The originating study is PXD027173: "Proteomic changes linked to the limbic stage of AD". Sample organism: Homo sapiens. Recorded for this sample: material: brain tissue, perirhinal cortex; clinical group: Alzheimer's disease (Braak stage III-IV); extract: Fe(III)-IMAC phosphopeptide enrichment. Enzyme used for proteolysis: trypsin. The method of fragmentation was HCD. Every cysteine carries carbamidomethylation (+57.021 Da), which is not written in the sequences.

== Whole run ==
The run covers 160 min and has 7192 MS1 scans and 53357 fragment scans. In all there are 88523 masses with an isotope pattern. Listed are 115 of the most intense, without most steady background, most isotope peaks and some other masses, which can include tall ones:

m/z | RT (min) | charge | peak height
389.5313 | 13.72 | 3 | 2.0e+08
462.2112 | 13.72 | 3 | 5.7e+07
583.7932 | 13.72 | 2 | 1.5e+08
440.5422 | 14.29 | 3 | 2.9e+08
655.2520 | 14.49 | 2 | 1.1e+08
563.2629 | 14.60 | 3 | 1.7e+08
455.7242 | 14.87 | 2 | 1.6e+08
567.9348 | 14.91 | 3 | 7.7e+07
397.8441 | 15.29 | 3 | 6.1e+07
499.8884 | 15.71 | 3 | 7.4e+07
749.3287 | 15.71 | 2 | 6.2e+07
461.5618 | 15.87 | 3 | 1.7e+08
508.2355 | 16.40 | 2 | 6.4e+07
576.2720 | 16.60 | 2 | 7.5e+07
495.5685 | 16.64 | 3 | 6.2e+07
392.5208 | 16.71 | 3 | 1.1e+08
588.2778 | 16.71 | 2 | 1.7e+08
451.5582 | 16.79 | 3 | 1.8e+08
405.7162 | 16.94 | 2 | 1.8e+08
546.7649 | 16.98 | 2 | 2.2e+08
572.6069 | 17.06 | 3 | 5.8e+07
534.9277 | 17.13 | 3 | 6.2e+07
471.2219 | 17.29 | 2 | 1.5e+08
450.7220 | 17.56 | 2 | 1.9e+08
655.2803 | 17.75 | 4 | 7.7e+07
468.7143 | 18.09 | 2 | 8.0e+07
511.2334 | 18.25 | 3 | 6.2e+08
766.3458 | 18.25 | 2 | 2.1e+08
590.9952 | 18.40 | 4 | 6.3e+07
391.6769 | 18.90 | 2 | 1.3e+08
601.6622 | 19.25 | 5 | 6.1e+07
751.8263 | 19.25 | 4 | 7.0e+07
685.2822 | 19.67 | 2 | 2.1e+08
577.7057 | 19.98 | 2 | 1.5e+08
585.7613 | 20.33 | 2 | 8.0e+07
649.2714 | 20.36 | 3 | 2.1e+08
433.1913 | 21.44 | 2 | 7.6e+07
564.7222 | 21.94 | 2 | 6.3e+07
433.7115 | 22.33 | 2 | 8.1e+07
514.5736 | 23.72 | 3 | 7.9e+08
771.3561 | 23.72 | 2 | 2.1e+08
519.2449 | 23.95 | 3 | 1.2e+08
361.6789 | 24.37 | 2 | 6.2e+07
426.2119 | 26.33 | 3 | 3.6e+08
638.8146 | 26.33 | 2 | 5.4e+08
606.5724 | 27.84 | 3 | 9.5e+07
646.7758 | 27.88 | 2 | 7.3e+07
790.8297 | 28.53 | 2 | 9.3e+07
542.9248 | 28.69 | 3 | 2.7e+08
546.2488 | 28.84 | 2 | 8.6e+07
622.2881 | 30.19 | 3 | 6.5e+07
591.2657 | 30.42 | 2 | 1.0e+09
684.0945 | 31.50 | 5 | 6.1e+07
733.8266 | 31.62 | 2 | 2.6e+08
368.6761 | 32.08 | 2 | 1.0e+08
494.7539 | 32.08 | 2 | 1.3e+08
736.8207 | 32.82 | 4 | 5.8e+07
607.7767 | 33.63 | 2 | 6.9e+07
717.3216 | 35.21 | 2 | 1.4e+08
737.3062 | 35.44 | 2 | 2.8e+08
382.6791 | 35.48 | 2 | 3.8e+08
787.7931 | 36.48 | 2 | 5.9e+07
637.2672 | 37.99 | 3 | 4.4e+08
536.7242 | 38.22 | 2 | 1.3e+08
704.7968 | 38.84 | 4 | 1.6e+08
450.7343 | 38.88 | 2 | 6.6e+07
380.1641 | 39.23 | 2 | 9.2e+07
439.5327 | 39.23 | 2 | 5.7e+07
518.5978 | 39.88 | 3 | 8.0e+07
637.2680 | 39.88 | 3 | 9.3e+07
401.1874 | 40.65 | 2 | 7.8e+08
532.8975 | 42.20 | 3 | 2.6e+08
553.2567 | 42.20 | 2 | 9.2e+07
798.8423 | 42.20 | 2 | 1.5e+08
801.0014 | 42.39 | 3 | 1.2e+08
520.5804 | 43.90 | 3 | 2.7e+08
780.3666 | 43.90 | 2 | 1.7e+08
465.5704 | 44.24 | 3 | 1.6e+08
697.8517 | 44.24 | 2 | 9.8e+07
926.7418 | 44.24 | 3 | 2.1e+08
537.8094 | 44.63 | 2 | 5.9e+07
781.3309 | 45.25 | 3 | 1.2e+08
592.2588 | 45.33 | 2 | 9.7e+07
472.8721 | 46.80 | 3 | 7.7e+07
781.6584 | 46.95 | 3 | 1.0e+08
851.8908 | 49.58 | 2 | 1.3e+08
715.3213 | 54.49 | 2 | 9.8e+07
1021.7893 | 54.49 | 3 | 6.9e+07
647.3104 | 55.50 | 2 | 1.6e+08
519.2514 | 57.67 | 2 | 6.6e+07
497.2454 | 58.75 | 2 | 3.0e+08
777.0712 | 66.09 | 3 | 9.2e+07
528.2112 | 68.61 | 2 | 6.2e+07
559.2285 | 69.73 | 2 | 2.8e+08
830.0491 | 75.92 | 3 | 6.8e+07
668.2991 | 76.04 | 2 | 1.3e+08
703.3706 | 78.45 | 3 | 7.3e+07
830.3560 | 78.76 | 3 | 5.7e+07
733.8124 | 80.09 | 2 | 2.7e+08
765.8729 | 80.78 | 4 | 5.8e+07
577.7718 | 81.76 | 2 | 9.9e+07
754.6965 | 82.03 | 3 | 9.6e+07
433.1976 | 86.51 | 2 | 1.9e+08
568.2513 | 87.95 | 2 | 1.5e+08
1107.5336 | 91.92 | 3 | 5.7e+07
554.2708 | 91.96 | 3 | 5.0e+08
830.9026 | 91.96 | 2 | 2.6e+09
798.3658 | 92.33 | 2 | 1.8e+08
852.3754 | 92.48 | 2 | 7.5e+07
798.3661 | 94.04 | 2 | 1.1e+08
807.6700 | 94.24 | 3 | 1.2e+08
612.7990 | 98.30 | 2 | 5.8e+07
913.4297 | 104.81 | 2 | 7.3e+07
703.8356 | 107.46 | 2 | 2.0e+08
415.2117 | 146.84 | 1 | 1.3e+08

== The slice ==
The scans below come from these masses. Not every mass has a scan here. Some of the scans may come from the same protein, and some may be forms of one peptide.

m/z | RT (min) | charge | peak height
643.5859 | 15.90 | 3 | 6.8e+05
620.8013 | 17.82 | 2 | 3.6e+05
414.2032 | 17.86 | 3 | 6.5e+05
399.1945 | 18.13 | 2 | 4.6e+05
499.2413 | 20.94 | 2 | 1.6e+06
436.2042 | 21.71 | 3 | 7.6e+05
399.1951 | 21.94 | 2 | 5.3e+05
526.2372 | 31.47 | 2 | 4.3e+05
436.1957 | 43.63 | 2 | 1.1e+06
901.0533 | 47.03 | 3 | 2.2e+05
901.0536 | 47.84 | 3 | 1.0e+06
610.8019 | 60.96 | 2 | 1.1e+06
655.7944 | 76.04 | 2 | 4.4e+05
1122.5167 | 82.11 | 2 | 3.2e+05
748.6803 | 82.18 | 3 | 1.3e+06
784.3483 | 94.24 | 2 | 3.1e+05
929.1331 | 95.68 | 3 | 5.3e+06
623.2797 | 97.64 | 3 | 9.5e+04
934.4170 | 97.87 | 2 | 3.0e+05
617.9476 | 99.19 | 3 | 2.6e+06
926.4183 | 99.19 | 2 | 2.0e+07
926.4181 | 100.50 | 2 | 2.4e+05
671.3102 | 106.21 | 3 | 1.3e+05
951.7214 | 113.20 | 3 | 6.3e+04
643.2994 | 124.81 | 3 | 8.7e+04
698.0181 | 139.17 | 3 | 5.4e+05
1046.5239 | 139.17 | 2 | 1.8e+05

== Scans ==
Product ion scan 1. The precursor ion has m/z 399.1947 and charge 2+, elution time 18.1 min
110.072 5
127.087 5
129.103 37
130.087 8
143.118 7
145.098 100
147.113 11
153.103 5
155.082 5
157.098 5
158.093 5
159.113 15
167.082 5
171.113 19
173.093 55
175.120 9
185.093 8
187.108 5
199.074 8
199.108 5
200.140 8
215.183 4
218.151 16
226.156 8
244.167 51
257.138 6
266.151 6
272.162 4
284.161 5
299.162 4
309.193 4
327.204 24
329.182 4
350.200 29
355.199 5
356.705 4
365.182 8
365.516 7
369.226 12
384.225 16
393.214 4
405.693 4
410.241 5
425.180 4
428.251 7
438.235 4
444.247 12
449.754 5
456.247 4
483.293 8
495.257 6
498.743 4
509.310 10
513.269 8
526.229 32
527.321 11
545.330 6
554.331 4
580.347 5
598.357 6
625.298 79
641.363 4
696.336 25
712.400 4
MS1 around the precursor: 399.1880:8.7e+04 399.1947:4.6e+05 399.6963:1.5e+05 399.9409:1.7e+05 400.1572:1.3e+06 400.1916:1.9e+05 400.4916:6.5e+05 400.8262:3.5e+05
Assigned peaks:
y1 +K	147.113
y2 +P	244.167
y3 +T(+79.97)	425.180
y4 +T	526.229
y5 +V	625.298
y6 +A	696.336
b2 +TA	173.093
b3 +V	272.162
y1-H2O	129.103
y1-NH3	130.087
y2-H2O	226.156
y3-H3PO4	327.204
y4-H3PO4	428.251
y5-H3PO4	527.321
y6-H3PO4	598.357
b2-H2O	155.082
b4-H2O	355.199
b5-H3PO4	456.247
a2	145.098
internal-AV-CO	143.118
internal-AV	171.113
Peptide matches:
- TAVTT(+79.97)PK (0.98)
Protein: Active breakpoint cluster region-related protein (ABR, Q12979)

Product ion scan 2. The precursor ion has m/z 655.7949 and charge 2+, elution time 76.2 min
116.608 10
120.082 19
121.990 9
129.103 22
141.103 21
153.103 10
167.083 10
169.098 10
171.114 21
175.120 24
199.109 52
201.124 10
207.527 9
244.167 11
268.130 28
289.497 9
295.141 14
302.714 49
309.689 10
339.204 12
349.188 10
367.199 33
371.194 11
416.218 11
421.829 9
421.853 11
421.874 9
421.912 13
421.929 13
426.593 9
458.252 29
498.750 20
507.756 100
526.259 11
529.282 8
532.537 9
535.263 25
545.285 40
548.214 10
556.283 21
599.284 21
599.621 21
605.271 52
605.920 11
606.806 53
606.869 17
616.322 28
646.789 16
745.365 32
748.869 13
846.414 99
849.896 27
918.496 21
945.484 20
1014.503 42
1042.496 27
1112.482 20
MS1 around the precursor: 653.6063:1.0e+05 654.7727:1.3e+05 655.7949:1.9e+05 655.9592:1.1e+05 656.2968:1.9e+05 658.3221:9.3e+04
Assigned peaks:
y1 +R	175.120
y3 +PW	458.252
y4 +S	545.285
y5 +A	616.322
y6 +E	745.365
y7 +T	846.414
y8 +V	945.484
y9 +S(+79.97)	1112.482
y10(2+) +P	605.271
b2 +TP	199.109
y9-H3PO4	1014.503
y9-H3PO4(2+)	507.756
y10-H3PO4(2+)	556.283
b3-H3PO4	268.130
b4-H3PO4	367.199
b5-H2O	548.214
a2	171.114
parent-H3PO4(2+)	606.806
parent-H2O(2+)	646.789
internal-VT	201.124
Peptide matches:
- TPS(+79.97)VTEASPWR (0.99)
Protein: Stonin-2 (STON2, Q8WXE9)

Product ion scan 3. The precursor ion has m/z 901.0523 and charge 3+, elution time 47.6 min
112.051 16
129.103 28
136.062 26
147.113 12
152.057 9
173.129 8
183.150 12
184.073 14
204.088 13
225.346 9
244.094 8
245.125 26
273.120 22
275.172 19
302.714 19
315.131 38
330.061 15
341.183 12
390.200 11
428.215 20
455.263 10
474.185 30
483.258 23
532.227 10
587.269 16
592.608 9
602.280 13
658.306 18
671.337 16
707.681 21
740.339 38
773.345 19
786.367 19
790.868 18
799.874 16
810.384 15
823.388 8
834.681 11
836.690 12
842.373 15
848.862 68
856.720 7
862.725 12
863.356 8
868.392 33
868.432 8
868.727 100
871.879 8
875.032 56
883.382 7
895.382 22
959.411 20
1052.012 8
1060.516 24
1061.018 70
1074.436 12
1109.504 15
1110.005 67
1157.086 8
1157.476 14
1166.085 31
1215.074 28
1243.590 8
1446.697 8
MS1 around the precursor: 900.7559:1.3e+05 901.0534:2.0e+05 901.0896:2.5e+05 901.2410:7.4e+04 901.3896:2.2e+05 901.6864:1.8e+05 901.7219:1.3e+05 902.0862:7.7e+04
Assigned peaks:
y1 +K	147.113
y3 +GA	275.172
y4 +D	390.200
y6 +PD	602.280
y8 +GN	773.345
y10 +GE	959.411
y11 +D	1074.436
b5	532.227
b13	1446.697
b15(2+) +T(+79.97)D	871.879
y1-H2O	129.103
y12-H3PO4	1157.476
b15-NH3(2+)	863.356
a2	173.129
parent-H3PO4(3+)	868.392
parent-NH3(3+)	895.382
Peptide matches:
- LSTDDLKTEEEGKT(+79.97)DGEGNPDDGAK (0.80)
- LSTDDLKT(+79.97)EEEGKTDGEGNPDDGAK (0.05)
Protein: Sodium channel regulatory subunit beta-2 (SCN2B, O60939)

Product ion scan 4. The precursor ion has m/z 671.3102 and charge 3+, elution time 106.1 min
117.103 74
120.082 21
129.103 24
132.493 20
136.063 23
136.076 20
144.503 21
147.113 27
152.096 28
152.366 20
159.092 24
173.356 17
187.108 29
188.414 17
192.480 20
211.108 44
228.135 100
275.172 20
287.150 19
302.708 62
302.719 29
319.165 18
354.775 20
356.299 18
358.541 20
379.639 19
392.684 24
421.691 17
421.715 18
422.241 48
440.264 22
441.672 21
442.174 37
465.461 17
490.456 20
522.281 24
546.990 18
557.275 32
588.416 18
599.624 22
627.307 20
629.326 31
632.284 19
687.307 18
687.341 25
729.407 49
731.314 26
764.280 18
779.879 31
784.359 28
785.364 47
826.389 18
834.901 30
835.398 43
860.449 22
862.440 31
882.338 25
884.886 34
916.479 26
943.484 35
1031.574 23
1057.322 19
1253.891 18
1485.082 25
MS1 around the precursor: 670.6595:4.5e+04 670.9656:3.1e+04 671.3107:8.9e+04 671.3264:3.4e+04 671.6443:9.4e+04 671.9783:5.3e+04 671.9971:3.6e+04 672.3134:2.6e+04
Assigned peaks:
y1 +K	147.113
y2 +Q	275.172
y3 +F	422.241
y6 +GHL	729.407
y7 +M	860.449
b2 +VQ	228.135
y1-H2O	129.103
y8-H3PO4	943.484
y11-H3PO4(2+)	629.326
y13-H3PO4(2+)	779.879
b2-NH3	211.108
F immonium	120.082
W immonium	159.092
Peptide matches:
- VQQWDSQVT(+79.97)MGHLFQK (0.90)
- VQQWDS(+79.97)QVTMGHLFQK (0.05)
Protein: Active breakpoint cluster region-related protein (ABR, Q12979)

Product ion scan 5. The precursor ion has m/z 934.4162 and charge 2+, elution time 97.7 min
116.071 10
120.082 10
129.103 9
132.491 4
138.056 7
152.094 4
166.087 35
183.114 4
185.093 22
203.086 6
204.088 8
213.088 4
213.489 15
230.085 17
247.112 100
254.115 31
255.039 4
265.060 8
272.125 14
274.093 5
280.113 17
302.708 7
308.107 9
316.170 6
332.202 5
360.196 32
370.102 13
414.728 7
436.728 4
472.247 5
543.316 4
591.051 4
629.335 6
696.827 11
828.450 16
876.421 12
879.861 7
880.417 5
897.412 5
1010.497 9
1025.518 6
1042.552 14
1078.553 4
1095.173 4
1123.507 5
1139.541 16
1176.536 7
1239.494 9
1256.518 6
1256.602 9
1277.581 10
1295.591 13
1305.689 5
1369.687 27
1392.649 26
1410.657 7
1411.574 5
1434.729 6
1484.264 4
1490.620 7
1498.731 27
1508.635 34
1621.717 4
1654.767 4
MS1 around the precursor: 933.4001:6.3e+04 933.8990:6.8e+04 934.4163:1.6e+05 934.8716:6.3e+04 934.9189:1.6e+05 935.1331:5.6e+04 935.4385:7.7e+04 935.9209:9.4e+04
Assigned peaks:
y1 +P	116.071
y3 +SS(+79.97)	370.102
y10	1239.494
y12 +TA	1411.574
y13 +P	1508.635
y14 +I	1621.717
b2 +VM(+15.99)	247.112
b3 +I	360.196
b6 +PTA	629.335
b11	1256.602
b12 +I	1369.687
b13 +E	1498.731
y2-H3PO4	185.093
y2-H2O	265.060
y3-H3PO4	272.125
y13-H3PO4	1410.657
y13-H2O	1490.620
b2-CH4SO	183.114
b12-CH4SO	1305.689
b13-CH4SO	1434.729
a3	332.202
internal-SS(+79.97)	255.039
Peptide matches:
- VM(+15.99)IPTAPHTEYIESS(+79.97)P (0.98)
Protein: Microtubule-associated protein 6 (MAP6, Q96JE9)

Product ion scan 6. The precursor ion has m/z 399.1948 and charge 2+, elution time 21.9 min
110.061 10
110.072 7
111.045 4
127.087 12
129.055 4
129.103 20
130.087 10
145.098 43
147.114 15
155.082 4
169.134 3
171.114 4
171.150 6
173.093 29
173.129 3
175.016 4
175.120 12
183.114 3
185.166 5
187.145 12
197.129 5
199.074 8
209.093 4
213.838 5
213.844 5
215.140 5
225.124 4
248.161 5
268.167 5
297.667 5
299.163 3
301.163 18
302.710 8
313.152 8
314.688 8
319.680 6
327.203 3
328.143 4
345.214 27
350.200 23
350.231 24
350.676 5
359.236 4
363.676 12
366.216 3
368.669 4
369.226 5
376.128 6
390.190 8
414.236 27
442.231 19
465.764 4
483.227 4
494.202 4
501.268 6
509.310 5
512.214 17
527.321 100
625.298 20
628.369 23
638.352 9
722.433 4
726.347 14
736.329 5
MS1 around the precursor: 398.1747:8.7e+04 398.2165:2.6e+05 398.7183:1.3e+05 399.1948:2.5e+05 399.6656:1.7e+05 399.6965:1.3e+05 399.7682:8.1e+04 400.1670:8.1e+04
Same precursor as scan 1, but 4 min later. A modification may sit on another residue here, which would move the fragments between the two sites. Shared peaks include scan 1's b2, y1 and y5.
Assigned peaks:
y1 +K	147.114
y3 +TP	345.214
y5 +VT(+79.97)	625.298
y5(2+)	313.152
b2 +TA	173.093
y1-H2O	129.103
y1-NH3	130.087
y3-H2O	327.203
y5-H3PO4	527.321
b2-H2O	155.082
a2	145.098
parent-H2O(2+)	390.190
internal-AV	171.114
Peptide matches:
- TAVT(+79.97)TPK (0.55)
- TAVTT(+79.97)PK (0.15)
- TAVT(+79.97)PTK (0.05)
Protein: Active breakpoint cluster region-related protein (ABR, Q12979), if the peptide is right

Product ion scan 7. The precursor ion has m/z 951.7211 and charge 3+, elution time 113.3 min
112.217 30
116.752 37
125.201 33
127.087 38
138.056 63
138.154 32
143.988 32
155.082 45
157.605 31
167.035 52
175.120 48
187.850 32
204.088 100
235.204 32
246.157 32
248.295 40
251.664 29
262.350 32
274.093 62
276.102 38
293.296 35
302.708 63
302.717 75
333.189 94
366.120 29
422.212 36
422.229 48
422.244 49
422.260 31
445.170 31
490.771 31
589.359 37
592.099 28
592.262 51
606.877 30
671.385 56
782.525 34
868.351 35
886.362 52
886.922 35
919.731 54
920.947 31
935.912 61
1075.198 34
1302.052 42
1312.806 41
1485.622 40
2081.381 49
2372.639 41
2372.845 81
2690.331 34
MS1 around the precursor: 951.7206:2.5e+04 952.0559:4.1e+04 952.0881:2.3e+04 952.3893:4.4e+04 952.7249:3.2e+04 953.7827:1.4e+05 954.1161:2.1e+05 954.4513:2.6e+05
Assigned peaks:
y1 +R	175.120
y2 +A	246.157
y3 +S	333.189
y6 +PQL	671.385
y10(2+)	592.262
b2 +GP	155.082
b9	886.362
b9-H2O	868.351
b14-H2O	1485.622
a2	127.087
Peptide matches:
- GPPEGSETMPYIDES(+79.97)PTM(+15.99)S(+79.97)PQLSAR (0.60)
- GPPEGSETMPY(+79.97)IDESPTM(+15.99)S(+79.97)PQLSAR (0.10)
- GPPEGSETMPYIDES(+79.97)PT(+79.97)M(+15.99)SPQLSAR (0.05)
Protein: Active breakpoint cluster region-related protein (ABR, Q12979), if the peptide is right

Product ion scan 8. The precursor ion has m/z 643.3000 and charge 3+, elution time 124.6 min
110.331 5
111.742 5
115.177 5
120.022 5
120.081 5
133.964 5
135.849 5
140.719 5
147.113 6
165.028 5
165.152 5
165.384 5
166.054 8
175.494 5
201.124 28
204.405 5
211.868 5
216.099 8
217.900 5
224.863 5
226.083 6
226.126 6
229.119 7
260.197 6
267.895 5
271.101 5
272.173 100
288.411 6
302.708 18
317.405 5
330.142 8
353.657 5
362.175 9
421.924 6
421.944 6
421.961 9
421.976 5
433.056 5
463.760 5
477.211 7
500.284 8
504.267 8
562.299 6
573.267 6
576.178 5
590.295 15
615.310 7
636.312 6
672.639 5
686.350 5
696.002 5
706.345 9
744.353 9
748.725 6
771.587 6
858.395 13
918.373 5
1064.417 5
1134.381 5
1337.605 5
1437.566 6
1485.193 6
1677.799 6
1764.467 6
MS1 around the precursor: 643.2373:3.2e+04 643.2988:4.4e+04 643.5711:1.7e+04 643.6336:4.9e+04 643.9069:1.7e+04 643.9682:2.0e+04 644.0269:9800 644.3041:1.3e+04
Assigned peaks:
y2 +PR	272.173
y4 +ID	500.284
y5 +D	615.310
y6 +E	744.353
y7 +N	858.395
b2 +IS	201.124
b5 +QNF	590.295
b5-NH3	573.267
b6-NH3	686.350
a5	562.299
internal-SQN	330.142
internal-SQNF	477.211
F immonium	120.081
Peptide matches:
- ISQNFLSS(+79.97)INEDIDPR (0.50)
- ISQNFLS(+79.97)SINEDIDPR (0.40)
Protein: Active breakpoint cluster region-related protein (ABR, Q12979)

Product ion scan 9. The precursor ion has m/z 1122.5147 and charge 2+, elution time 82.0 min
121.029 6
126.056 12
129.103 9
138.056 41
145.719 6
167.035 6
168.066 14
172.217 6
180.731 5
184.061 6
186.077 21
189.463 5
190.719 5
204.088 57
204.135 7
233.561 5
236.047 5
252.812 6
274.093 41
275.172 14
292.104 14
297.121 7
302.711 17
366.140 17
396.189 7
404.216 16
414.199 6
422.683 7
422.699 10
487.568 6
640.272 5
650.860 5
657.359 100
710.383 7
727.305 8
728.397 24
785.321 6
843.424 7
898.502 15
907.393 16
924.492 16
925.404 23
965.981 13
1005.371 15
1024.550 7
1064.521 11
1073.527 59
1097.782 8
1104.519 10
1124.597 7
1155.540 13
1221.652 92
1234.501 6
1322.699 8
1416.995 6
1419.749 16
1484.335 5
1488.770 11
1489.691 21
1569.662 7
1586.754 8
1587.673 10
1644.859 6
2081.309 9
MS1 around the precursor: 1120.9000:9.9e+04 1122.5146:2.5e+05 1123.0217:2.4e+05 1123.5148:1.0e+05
Assigned peaks:
y2 +GK	204.135
y3 +A	275.172
y4 +E	404.216
y7 +PGV	657.359
y8 +A	728.397
y10 +GL	898.502
y12 +PE	1124.597
y13 +P	1221.652
y14 +T	1322.699
y15 +P	1419.749
y15(2+)	710.383
y16 +S(+79.97)	1586.754
b17	1587.673
y1-H2O	129.103
y16-H3PO4	1488.770
y18-H3PO4	1644.859
y22-H3PO4(2+)	965.981
b8-H2O	640.272
b9-H3PO4	727.305
b11-H3PO4	925.404
b11-H2O	1005.371
b17-H3PO4	1489.691
b17-H2O	1569.662
parent-H3PO4(2+)	1073.527
Peptide matches:
- SQGGGDGVS(+79.97)PTPPEGLAPGVEAGK (0.99)
Protein: Active breakpoint cluster region-related protein (ABR, Q12979)

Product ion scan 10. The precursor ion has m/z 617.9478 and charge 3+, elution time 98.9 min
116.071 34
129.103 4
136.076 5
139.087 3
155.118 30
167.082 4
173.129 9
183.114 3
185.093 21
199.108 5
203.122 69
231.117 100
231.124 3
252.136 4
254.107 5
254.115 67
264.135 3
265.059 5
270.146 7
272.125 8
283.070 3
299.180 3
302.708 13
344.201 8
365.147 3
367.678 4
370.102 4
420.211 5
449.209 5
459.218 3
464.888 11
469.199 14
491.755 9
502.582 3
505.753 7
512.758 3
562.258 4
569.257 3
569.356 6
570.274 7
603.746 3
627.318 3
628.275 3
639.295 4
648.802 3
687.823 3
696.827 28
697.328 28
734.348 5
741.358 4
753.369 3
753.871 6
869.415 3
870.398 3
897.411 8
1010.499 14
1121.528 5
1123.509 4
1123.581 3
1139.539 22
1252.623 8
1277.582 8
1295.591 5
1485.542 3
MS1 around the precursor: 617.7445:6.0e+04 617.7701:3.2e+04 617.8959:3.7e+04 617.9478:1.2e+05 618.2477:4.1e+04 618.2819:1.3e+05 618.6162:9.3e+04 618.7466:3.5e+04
Relative to scan 5, this peptide measures about 16.00 Da lighter. Shared peaks include that scan's y1 and y3. Moved by the same mass: that scan's b2 to 231.117, b3 to 344.201.
Assigned peaks:
y1 +P	116.071
y2 +S(+79.97)	283.070
y3 +S	370.102
b2 +VM	231.117
b3 +I	344.201
y2-H3PO4	185.093
y2-H2O	265.059
y3-H3PO4	272.125
a2	203.122
internal-PTA-H2O	252.136
internal-PTA	270.146
internal-PHTEY	628.275
internal-PHTEYI	741.358
Y immonium	136.076
Peptide matches:
- VMIPTAPHTEYIESS(+79.97)P (0.90)
Protein: Microtubule-associated protein 6 (MAP6, Q96JE9)

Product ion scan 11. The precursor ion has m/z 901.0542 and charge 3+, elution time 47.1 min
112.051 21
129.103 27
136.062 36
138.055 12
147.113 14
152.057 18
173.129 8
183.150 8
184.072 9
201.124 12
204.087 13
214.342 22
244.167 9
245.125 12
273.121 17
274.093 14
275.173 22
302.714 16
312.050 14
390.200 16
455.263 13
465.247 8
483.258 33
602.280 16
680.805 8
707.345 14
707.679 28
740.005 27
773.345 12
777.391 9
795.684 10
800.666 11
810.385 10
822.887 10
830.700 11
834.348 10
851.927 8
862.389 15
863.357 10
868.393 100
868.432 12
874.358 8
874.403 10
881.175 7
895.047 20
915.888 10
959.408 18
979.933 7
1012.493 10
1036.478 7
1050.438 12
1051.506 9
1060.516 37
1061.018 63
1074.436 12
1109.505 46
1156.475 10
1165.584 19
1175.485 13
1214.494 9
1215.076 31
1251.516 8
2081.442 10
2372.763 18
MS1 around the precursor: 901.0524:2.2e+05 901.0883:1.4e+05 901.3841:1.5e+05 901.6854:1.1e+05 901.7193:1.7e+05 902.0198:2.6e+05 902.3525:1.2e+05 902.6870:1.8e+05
Assigned peaks:
y1 +K	147.113
y3 +GA	275.173
y4 +D	390.200
y6 +PD	602.280
y8 +GN	773.345
y10 +GE	959.408
y11 +D	1074.436
y12 +T	1175.485
y14(2+) +GK	680.805
y22(3+)	800.666
y23(3+) +T	834.348
b2 +LS	201.124
b19(2+)	1050.438
b21(2+) +PD	1156.475
y1-H2O	129.103
y18-H3PO4(2+)	915.888
y19-H3PO4(2+)	979.933
y20-H3PO4(2+)	1036.478
b15-H3PO4(2+)	822.887
b15-NH3(2+)	863.357
a2	173.129
parent-H3PO4(3+)	868.393
parent-H2O(3+)	895.047
Peptide matches:
- LSTDDLKT(+79.97)EEEGKTDGEGNPDDGAK (0.99)
Protein: Sodium channel regulatory subunit beta-2 (SCN2B, O60939)

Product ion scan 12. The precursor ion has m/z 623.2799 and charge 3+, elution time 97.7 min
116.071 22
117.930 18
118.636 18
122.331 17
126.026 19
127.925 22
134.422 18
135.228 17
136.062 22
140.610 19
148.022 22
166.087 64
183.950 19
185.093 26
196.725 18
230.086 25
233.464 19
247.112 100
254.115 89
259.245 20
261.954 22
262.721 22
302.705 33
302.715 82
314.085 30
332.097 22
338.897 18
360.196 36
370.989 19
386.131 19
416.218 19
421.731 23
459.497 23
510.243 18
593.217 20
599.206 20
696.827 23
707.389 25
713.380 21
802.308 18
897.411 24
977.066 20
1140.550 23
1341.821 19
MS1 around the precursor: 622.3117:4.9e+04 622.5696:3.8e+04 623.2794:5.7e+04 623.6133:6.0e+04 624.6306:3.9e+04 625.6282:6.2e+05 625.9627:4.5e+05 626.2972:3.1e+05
The same neutral mass as scan 5, in a different charge state and at about the same time. Recurring here: scan 5's b2, b3 and y1.
Assigned peaks:
y1 +P	116.071
b2 +VM(+15.99)	247.112
b3 +I	360.196
y2-H3PO4	185.093
Peptide matches:
- VM(+15.99)IPTAPHTEYIESS(+79.97)P (0.65)
- VM(+15.99)IPTAPHT(+79.97)EYIESSP (0.10)
- VM(+15.99)IPTAPHTEYIES(+79.97)SP (0.10)
Protein: Microtubule-associated protein 6 (MAP6, Q96JE9)

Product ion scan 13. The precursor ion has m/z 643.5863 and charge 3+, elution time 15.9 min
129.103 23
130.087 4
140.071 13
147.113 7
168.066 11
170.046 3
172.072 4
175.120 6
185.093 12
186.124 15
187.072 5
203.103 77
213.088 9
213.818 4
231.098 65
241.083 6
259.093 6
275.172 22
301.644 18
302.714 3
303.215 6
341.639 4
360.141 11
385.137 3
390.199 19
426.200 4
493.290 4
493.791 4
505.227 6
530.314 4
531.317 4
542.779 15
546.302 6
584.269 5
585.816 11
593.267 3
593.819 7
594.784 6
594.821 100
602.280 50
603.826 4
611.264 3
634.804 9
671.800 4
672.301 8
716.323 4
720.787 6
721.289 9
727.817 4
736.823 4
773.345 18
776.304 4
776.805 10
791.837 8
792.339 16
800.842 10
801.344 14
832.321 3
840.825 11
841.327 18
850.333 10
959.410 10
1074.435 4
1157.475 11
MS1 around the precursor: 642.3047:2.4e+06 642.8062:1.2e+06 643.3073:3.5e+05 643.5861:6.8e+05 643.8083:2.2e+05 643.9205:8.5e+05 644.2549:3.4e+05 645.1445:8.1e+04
Relative to scan 11, the neutral mass is about 772.40 Da lighter. Recurring here: that scan's y1, y3, y4, y6, y8, y10 and y11.
Assigned peaks:
y1 +K	147.113
y3 +GA	275.172
y4 +D	390.199
y5 +D	505.227
y6 +P	602.280
y6(2+)	301.644
y7 +N	716.323
y8 +G	773.345
y10 +GE	959.410
y11 +D	1074.435
y14(2+) +GKT(+79.97)	720.787
b2 +TE	231.098
b3 +E	360.141
y1-H2O	129.103
y1-NH3	130.087
y6-H2O	584.269
y12-H3PO4	1157.475
y14-H3PO4(2+)	671.800
y15-H2O(2+)	776.304
y16-H3PO4(2+)	800.842
y16-H2O(2+)	840.825
b2-H2O	213.088
b14-H3PO4(2+)	721.289
a2	203.103
internal-GN	172.072
internal-GK	186.124
internal-EG	187.072
internal-EE-H2O	241.083
internal-EE	259.093
internal-PDDG	385.137
y16-H3PO4(2+) M+1	801.344
y16-H2O(2+) M+1	841.327
Peptide matches:
- TEEEGKT(+79.97)DGEGNPDDGAK (0.99)
Protein: Sodium channel regulatory subunit beta-2 (SCN2B, O60939)

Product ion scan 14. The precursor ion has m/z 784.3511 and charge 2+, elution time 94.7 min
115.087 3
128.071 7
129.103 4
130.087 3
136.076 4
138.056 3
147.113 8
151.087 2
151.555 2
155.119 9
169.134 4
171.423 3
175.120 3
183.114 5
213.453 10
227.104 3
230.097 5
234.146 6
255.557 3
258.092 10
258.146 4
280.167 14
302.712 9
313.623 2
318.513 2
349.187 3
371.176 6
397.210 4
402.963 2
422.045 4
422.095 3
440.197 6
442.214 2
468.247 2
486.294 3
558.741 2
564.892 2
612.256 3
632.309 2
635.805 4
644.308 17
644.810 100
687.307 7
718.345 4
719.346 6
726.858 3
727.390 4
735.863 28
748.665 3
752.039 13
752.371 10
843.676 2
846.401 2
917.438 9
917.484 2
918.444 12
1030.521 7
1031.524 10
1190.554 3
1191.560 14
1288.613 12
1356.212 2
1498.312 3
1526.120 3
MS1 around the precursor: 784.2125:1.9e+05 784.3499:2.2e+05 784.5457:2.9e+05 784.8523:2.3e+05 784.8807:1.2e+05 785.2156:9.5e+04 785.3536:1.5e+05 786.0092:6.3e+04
Assigned peaks:
y1 +K	147.113
y2 +S	234.146
y3 +Y	397.210
y4 +A	468.247
y6 +SY	718.345
y7 +Q	846.401
y8 +A	917.438
y9 +L	1030.521
y10 +C	1190.554
y11(2+) +P	644.308
y1-H2O	129.103
y1-NH3	130.087
b2-H3PO4	183.114
b3-H3PO4	280.167
b4-H3PO4	440.197
internal-LPC	371.176
internal-PCLA	442.214
Y immonium	136.076
Peptide matches:
- S(+79.97)LPCLAQSYAYSK (0.99)
Protein: Anoctamin-3 (ANO3, Q9BYT9)

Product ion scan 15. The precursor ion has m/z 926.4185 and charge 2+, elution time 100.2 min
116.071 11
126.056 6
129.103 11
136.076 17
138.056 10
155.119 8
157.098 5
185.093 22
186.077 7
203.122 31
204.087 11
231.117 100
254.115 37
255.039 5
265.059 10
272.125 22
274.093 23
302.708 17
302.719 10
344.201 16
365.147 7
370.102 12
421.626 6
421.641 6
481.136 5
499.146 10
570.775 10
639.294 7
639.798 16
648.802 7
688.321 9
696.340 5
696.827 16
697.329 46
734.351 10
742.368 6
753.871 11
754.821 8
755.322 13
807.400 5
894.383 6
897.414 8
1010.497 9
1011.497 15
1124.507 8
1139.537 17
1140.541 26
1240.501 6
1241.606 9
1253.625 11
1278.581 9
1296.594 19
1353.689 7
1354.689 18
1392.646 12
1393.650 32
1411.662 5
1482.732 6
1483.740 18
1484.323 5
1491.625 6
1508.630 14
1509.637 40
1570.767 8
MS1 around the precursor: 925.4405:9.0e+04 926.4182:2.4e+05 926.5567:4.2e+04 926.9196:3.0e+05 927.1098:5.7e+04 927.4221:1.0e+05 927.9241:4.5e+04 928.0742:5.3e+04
The same neutral mass as scan 10, in a different charge state. Recurring here: scan 10's b2, b3, y1 and y3.
Assigned peaks:
y1 +P	116.071
y3 +SS(+79.97)	370.102
y4 +E	499.146
y13	1508.630
y13(2+)	754.821
b2 +VM	231.117
b3 +I	344.201
b12	1353.689
b13 +E	1482.732
y2-H3PO4	185.093
y2-H2O	265.059
y3-H3PO4	272.125
y4-H2O	481.136
a2	203.122
Y immonium	136.076
y13(2+) M+1	755.322
Peptide matches:
- VMIPTAPHTEYIESS(+79.97)P (0.90)
Protein: Microtubule-associated protein 6 (MAP6, Q96JE9)

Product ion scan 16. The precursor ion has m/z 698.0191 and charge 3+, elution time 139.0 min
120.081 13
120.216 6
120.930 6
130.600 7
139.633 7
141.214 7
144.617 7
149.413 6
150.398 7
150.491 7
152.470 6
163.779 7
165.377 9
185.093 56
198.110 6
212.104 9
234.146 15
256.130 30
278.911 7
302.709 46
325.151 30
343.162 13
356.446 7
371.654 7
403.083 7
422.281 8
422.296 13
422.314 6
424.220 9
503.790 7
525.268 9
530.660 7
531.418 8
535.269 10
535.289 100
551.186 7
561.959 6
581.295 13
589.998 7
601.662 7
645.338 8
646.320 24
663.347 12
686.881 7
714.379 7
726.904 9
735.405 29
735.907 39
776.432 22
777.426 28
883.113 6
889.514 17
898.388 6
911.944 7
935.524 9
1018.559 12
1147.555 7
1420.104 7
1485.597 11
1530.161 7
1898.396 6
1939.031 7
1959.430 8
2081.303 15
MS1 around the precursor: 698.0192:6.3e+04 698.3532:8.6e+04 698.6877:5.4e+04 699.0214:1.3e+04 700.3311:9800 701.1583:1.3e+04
Assigned peaks:
y2 +SK	234.146
y5 +PGF	535.289
y6 +Q	663.347
y7 +L	776.432
y8 +L	889.514
y9 +E	1018.559
y13(2+)	686.881
y14(2+) +P	735.405
b2 +(+42.01)-AA	185.093
b3 +A	256.130
b4 +S	343.162
y6-H2O	645.338
y6-NH3	646.320
b4-H2O	325.151
b5-H2O	424.220
b6-H3PO4	525.268
internal-PPGSLE	581.295
F immonium	120.081
y14(2+) M+1	735.907
Peptide matches:
- (+42.01)-AAASVT(+79.97)PPGSLELLQPGFSK (0.95)
- (+42.01)-AAAS(+79.97)VTPPGSLELLQPGFSK (0.05)
Protein: TNF receptor-associated factor 2 (TRAF2, Q12933)

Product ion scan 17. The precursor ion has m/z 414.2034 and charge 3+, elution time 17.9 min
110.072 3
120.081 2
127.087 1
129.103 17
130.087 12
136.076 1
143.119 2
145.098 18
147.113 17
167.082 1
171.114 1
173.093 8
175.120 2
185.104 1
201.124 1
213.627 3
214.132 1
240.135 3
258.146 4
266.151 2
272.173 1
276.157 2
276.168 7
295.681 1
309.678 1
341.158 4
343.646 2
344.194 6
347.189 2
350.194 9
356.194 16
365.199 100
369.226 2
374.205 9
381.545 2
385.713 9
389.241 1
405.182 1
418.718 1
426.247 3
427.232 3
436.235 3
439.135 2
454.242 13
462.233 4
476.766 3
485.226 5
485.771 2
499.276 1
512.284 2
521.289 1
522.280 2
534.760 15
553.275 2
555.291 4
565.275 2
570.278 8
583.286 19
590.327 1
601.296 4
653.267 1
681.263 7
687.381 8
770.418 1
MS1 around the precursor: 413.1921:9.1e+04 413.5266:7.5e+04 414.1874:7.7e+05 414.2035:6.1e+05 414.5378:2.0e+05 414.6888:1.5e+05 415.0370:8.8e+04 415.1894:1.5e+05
Compared with scan 1, this peptide measures about 443.21 Da heavier. Recurring here: scan 1's b2. Moved by the same mass: scan 1's y1 to 590.327 (y5 here), y2 to 687.381 (y6 here).
Assigned peaks:
y1 +R	175.120
y2 +T	276.168
y4 +GE	462.233
y5 +K	590.327
y6 +P	687.381
y6(2+)	344.194
y8(2+) +TT(+79.97)	485.226
y9(2+) +V	534.760
y10(2+) +A	570.278
b2 +TA	173.093
y7-H3PO4	770.418
y7-H3PO4(2+)	385.713
y8-H3PO4(2+)	436.235
y9-H3PO4(2+)	485.771
y10-H3PO4(2+)	521.289
a2	145.098
parent-H3PO4(3+)	381.545
Peptide matches:
- TAVTT(+79.97)PKGETR (0.98)
Protein: Active breakpoint cluster region-related protein (ABR, Q12979)

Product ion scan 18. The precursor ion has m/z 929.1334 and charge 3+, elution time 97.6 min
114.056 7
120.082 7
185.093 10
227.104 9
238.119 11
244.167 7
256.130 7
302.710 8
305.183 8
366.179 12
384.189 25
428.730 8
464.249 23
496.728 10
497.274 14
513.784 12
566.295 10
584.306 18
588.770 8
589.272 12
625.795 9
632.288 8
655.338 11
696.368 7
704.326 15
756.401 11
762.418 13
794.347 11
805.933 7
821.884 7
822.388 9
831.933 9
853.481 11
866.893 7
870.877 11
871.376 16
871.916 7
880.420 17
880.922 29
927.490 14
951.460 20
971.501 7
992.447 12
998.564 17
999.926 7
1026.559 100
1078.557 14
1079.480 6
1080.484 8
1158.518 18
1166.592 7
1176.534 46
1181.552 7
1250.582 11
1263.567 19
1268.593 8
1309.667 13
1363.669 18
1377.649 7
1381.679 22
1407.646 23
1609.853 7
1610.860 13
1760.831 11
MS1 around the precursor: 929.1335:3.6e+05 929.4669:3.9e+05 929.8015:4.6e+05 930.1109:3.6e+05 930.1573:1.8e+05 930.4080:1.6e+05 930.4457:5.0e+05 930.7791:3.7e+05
Assigned peaks: -
Peptide matches: no confident match

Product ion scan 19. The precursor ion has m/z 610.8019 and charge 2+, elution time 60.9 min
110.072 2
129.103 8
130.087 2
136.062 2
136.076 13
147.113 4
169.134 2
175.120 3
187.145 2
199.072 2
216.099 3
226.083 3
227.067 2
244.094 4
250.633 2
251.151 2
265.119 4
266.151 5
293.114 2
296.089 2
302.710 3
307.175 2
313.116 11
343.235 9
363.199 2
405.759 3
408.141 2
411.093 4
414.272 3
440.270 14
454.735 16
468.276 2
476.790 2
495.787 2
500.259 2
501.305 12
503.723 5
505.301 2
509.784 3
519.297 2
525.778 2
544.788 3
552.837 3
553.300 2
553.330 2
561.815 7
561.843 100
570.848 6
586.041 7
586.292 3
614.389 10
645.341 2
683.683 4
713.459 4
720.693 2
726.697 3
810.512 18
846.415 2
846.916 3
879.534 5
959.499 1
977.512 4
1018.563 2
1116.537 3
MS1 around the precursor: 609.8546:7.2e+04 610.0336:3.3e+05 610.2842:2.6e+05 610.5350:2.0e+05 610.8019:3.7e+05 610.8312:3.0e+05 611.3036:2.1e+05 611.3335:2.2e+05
Assigned peaks:
y1 +K	147.113
y3 +PV	343.235
y4 +A	414.272
y5 +S	501.305
y6 +I	614.389
y7 +V	713.459
y8 +P	810.512
y8(2+)	405.759
y9 +S(+79.97)	977.512
b2 +NE	244.094
b3 +S(+79.97)	411.093
y1-H2O	129.103
y1-NH3	130.087
y9-H3PO4	879.534
y9-H2O	959.499
y9-H3PO4(2+)	440.270
b2-H2O	226.083
b2-NH3	227.067
b3-H3PO4	313.116
a2	216.099
parent-H3PO4(2+)	561.815
Peptide matches:
- NES(+79.97)PVISAPVK (0.99)
Protein: Microtubule-associated protein 6 (MAP6, Q96JE9)

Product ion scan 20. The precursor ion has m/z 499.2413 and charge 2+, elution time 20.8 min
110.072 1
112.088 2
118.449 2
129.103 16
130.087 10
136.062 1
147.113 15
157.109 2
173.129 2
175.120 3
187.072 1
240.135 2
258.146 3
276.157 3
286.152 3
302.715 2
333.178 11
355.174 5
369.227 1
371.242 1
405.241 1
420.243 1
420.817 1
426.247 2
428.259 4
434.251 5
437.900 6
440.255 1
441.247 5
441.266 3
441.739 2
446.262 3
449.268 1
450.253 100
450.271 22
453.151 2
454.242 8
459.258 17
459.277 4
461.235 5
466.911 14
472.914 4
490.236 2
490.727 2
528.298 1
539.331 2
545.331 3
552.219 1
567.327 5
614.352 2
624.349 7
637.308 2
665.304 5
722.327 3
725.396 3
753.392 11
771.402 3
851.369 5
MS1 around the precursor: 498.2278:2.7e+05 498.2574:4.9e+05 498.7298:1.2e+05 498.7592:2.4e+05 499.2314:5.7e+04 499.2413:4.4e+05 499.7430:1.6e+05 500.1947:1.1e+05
Assigned peaks:
y1 +K	147.113
y2 +E	276.157
y3 +G	333.178
y4 +L	446.262
y5 +V	545.331
b2 +RE	286.152
b3 +S(+79.97)	453.151
b4 +V	552.219
b5 +L	665.304
b6 +G	722.327
b7 +E	851.369
y1-H2O	129.103
y1-NH3	130.087
y2-H2O	258.146
y6-H3PO4	614.352
b3-H3PO4	355.174
b4-H3PO4	454.242
b5-H3PO4	567.327
b6-H3PO4	624.349
b7-H3PO4	753.392
a5	637.308
parent-H3PO4(2+)	450.253
parent-H2O(2+)	490.236
parent-NH3(2+)	490.727
internal-GE	187.072
R-NH3 immonium	112.088
Peptide matches:
- RES(+79.97)VLGEK (0.99)
Protein: Stonin-2 (STON2, Q8WXE9)

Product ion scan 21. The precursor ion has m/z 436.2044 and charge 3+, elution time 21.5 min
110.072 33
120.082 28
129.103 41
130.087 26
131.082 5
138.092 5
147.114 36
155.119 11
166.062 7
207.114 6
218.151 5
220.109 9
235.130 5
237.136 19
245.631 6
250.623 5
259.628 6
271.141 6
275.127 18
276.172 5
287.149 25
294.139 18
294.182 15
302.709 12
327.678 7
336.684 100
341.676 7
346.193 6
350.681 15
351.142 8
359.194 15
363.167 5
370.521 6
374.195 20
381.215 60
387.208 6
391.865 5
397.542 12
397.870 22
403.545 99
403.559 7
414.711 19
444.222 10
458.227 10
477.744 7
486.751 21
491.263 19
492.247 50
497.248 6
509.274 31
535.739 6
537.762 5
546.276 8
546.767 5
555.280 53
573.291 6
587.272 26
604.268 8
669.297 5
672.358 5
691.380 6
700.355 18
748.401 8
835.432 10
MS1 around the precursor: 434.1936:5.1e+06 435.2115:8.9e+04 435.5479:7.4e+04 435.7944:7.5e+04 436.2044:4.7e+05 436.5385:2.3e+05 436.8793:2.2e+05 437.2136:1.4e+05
Assigned peaks:
y1 +K	147.114
y2 +F	294.182
y3 +S	381.215
y4 +Q	509.274
y9(2+)	535.739
y10(2+) +H	604.268
b2 +VH	237.136
b3 +H	374.195
b5(2+) +SG	259.628
y1-H2O	129.103
y1-NH3	130.087
y2-H2O	276.172
y4-H2O	491.263
y4-NH3	492.247
y6-H3PO4	691.380
y7-H3PO4	748.401
y8-H3PO4	835.432
y9-H3PO4(2+)	486.751
y10-H3PO4(2+)	555.280
b5-H2O(2+)	250.623
b6-H3PO4	587.272
b6-H3PO4(2+)	294.139
b7-H3PO4	700.355
b7-H3PO4(2+)	350.681
b8-H3PO4(2+)	414.711
b9-H3PO4(2+)	458.227
parent-H3PO4(3+)	403.545
internal-HH	275.127
internal-QSF	363.167
H immonium	110.072
F immonium	120.082
Peptide matches:
- VHHSGS(+79.97)IQSFK (0.85)
- VHHS(+79.97)GSIQSFK (0.10)
Protein: Anoctamin-3 (ANO3, Q9BYT9)

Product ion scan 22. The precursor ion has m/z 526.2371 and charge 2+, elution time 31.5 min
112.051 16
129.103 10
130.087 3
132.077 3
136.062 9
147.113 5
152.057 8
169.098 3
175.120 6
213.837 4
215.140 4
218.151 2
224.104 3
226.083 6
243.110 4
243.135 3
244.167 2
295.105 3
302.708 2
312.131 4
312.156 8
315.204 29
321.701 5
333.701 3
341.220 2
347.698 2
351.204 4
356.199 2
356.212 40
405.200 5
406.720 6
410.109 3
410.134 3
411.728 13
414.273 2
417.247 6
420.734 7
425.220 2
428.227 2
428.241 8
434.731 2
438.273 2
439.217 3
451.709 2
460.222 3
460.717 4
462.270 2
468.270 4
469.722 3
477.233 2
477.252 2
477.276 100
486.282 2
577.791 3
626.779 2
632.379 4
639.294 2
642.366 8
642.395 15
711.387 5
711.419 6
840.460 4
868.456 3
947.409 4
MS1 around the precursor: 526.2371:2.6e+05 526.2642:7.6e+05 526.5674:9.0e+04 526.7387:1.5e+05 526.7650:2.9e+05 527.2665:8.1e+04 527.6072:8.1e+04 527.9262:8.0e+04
Assigned peaks:
y1 +K	147.113
y2 +A	218.151
y3 +P	315.204
y4 +V	414.273
y6 +PM	642.366
b2 +NQ	243.110
b3 +S(+79.97)	410.109
y1-H2O	129.103
y1-NH3	130.087
y7-H3PO4	711.387
y7-H3PO4(2+)	356.199
b2-NH3	226.083
b3-H3PO4	312.131
b6-H3PO4	639.294
parent-H3PO4(2+)	477.252
Peptide matches:
- NQS(+79.97)PMVPAK (0.99)
Protein: Microtubule-associated protein 6 (MAP6, Q96JE9)

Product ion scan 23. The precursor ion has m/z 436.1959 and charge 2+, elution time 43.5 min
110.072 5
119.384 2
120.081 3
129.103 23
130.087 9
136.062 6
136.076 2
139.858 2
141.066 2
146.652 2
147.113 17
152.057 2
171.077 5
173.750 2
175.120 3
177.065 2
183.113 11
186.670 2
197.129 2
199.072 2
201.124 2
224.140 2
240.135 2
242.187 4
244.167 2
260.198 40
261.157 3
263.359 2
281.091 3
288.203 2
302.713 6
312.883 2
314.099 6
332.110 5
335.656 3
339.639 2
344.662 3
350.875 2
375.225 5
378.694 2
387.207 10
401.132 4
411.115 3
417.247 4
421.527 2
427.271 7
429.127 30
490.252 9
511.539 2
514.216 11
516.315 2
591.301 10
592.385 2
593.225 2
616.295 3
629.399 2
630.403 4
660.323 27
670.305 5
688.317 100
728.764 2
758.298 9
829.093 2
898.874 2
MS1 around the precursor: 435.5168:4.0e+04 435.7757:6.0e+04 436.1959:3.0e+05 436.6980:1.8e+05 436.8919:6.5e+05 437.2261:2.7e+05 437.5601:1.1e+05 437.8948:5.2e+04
Assigned peaks:
y1 +K	147.113
y2 +L	260.198
y3 +D	375.225
y4 +D	490.252
y5 +T	591.301
y6 +S(+79.97)	758.298
b2 +LS(+79.97)	281.091
y1-H2O	129.103
y1-NH3	130.087
y2-H2O	242.187
y6-H3PO4	660.323
b2-H3PO4	183.113
b5-H3PO4	514.216
parent-H3PO4(2+)	387.207
internal-TDD-H2O	314.099
internal-TDD	332.110
Peptide matches:
- LS(+79.97)TDDLK (0.99)
Protein: Sodium channel regulatory subunit beta-2 (SCN2B, O60939)

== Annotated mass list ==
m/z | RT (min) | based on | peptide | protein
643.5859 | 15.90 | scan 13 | TEEEGKT(+79.97)DGEGNPDDGAK | SCN2B
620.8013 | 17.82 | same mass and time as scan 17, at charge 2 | TAVTT(+79.97)PKGETR | ABR
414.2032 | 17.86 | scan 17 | TAVTT(+79.97)PKGETR | ABR
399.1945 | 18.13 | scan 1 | TAVTT(+79.97)PK | ABR
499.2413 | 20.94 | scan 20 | RES(+79.97)VLGEK | STON2
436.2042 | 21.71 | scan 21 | VHHSGS(+79.97)IQSFK (site uncertain) | ANO3
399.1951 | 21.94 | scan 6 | TAVT(+79.97)TPK (uncertain) | ABR, if the peptide is right
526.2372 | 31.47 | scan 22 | NQS(+79.97)PMVPAK | MAP6
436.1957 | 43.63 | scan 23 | LS(+79.97)TDDLK | SCN2B
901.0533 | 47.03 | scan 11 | LSTDDLKT(+79.97)EEEGKTDGEGNPDDGAK | SCN2B
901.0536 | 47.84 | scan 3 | LSTDDLKTEEEGKT(+79.97)DGEGNPDDGAK (site uncertain) | SCN2B
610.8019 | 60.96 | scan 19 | NES(+79.97)PVISAPVK | MAP6
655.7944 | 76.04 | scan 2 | TPS(+79.97)VTEASPWR | STON2
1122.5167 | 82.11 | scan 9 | SQGGGDGVS(+79.97)PTPPEGLAPGVEAGK | ABR
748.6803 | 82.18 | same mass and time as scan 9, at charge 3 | SQGGGDGVS(+79.97)PTPPEGLAPGVEAGK | ABR
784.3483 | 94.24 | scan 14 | S(+79.97)LPCLAQSYAYSK | ANO3
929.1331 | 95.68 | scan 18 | unknown | -
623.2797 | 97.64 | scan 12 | VM(+15.99)IPTAPHTEYIESS(+79.97)P (site uncertain) | MAP6
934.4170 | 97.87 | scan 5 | VM(+15.99)IPTAPHTEYIESS(+79.97)P | MAP6
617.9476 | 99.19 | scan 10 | VMIPTAPHTEYIESS(+79.97)P | MAP6
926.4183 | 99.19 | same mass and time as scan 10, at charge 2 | VMIPTAPHTEYIESS(+79.97)P | MAP6
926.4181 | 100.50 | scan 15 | VMIPTAPHTEYIESS(+79.97)P | MAP6
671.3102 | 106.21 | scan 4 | VQQWDSQVT(+79.97)MGHLFQK (site uncertain) | ABR
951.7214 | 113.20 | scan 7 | GPPEGSETMPYIDES(+79.97)PTM(+15.99)S(+79.97)PQLSAR (uncertain) | ABR, if the peptide is right
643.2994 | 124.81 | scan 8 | ISQNFLSS(+79.97)INEDIDPR (site uncertain) | ABR
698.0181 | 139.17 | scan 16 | (+42.01)-AAASVT(+79.97)PPGSLELLQPGFSK (site uncertain) | TRAF2
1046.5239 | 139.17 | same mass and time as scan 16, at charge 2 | (+42.01)-AAASVT(+79.97)PPGSLELLQPGFSK (site uncertain) | TRAF2

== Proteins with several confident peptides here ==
- Scans 1, 4, 8, 9 and 17: 5 peptides of Active breakpoint cluster region-related protein (ABR, Q12979). These scans cover residues 64-87, 161-176, 273-288 and 290-300 of its 859 residues. Scans 6 and 7 may belong here too.
- Scans 2 and 20: 2 peptides of Stonin-2 (STON2, Q8WXE9). These scans cover residues 300-310 and 744-751 of its 905 residues.
- Scans 3, 11, 13 and 23: 3 peptides of Sodium channel regulatory subunit beta-2 (SCN2B, O60939). These scans cover residues 191-215 of its 215 residues.
- Scans 5, 10, 12, 15, 19 and 22: 3 peptides of Microtubule-associated protein 6 (MAP6, Q96JE9). These scans cover residues 517-527, 539-547 and 798-813 of its 813 residues.
- Scans 14 and 21: 2 peptides of Anoctamin-3 (ANO3, Q9BYT9). These scans cover residues 2-12 and 36-48 of its 981 residues.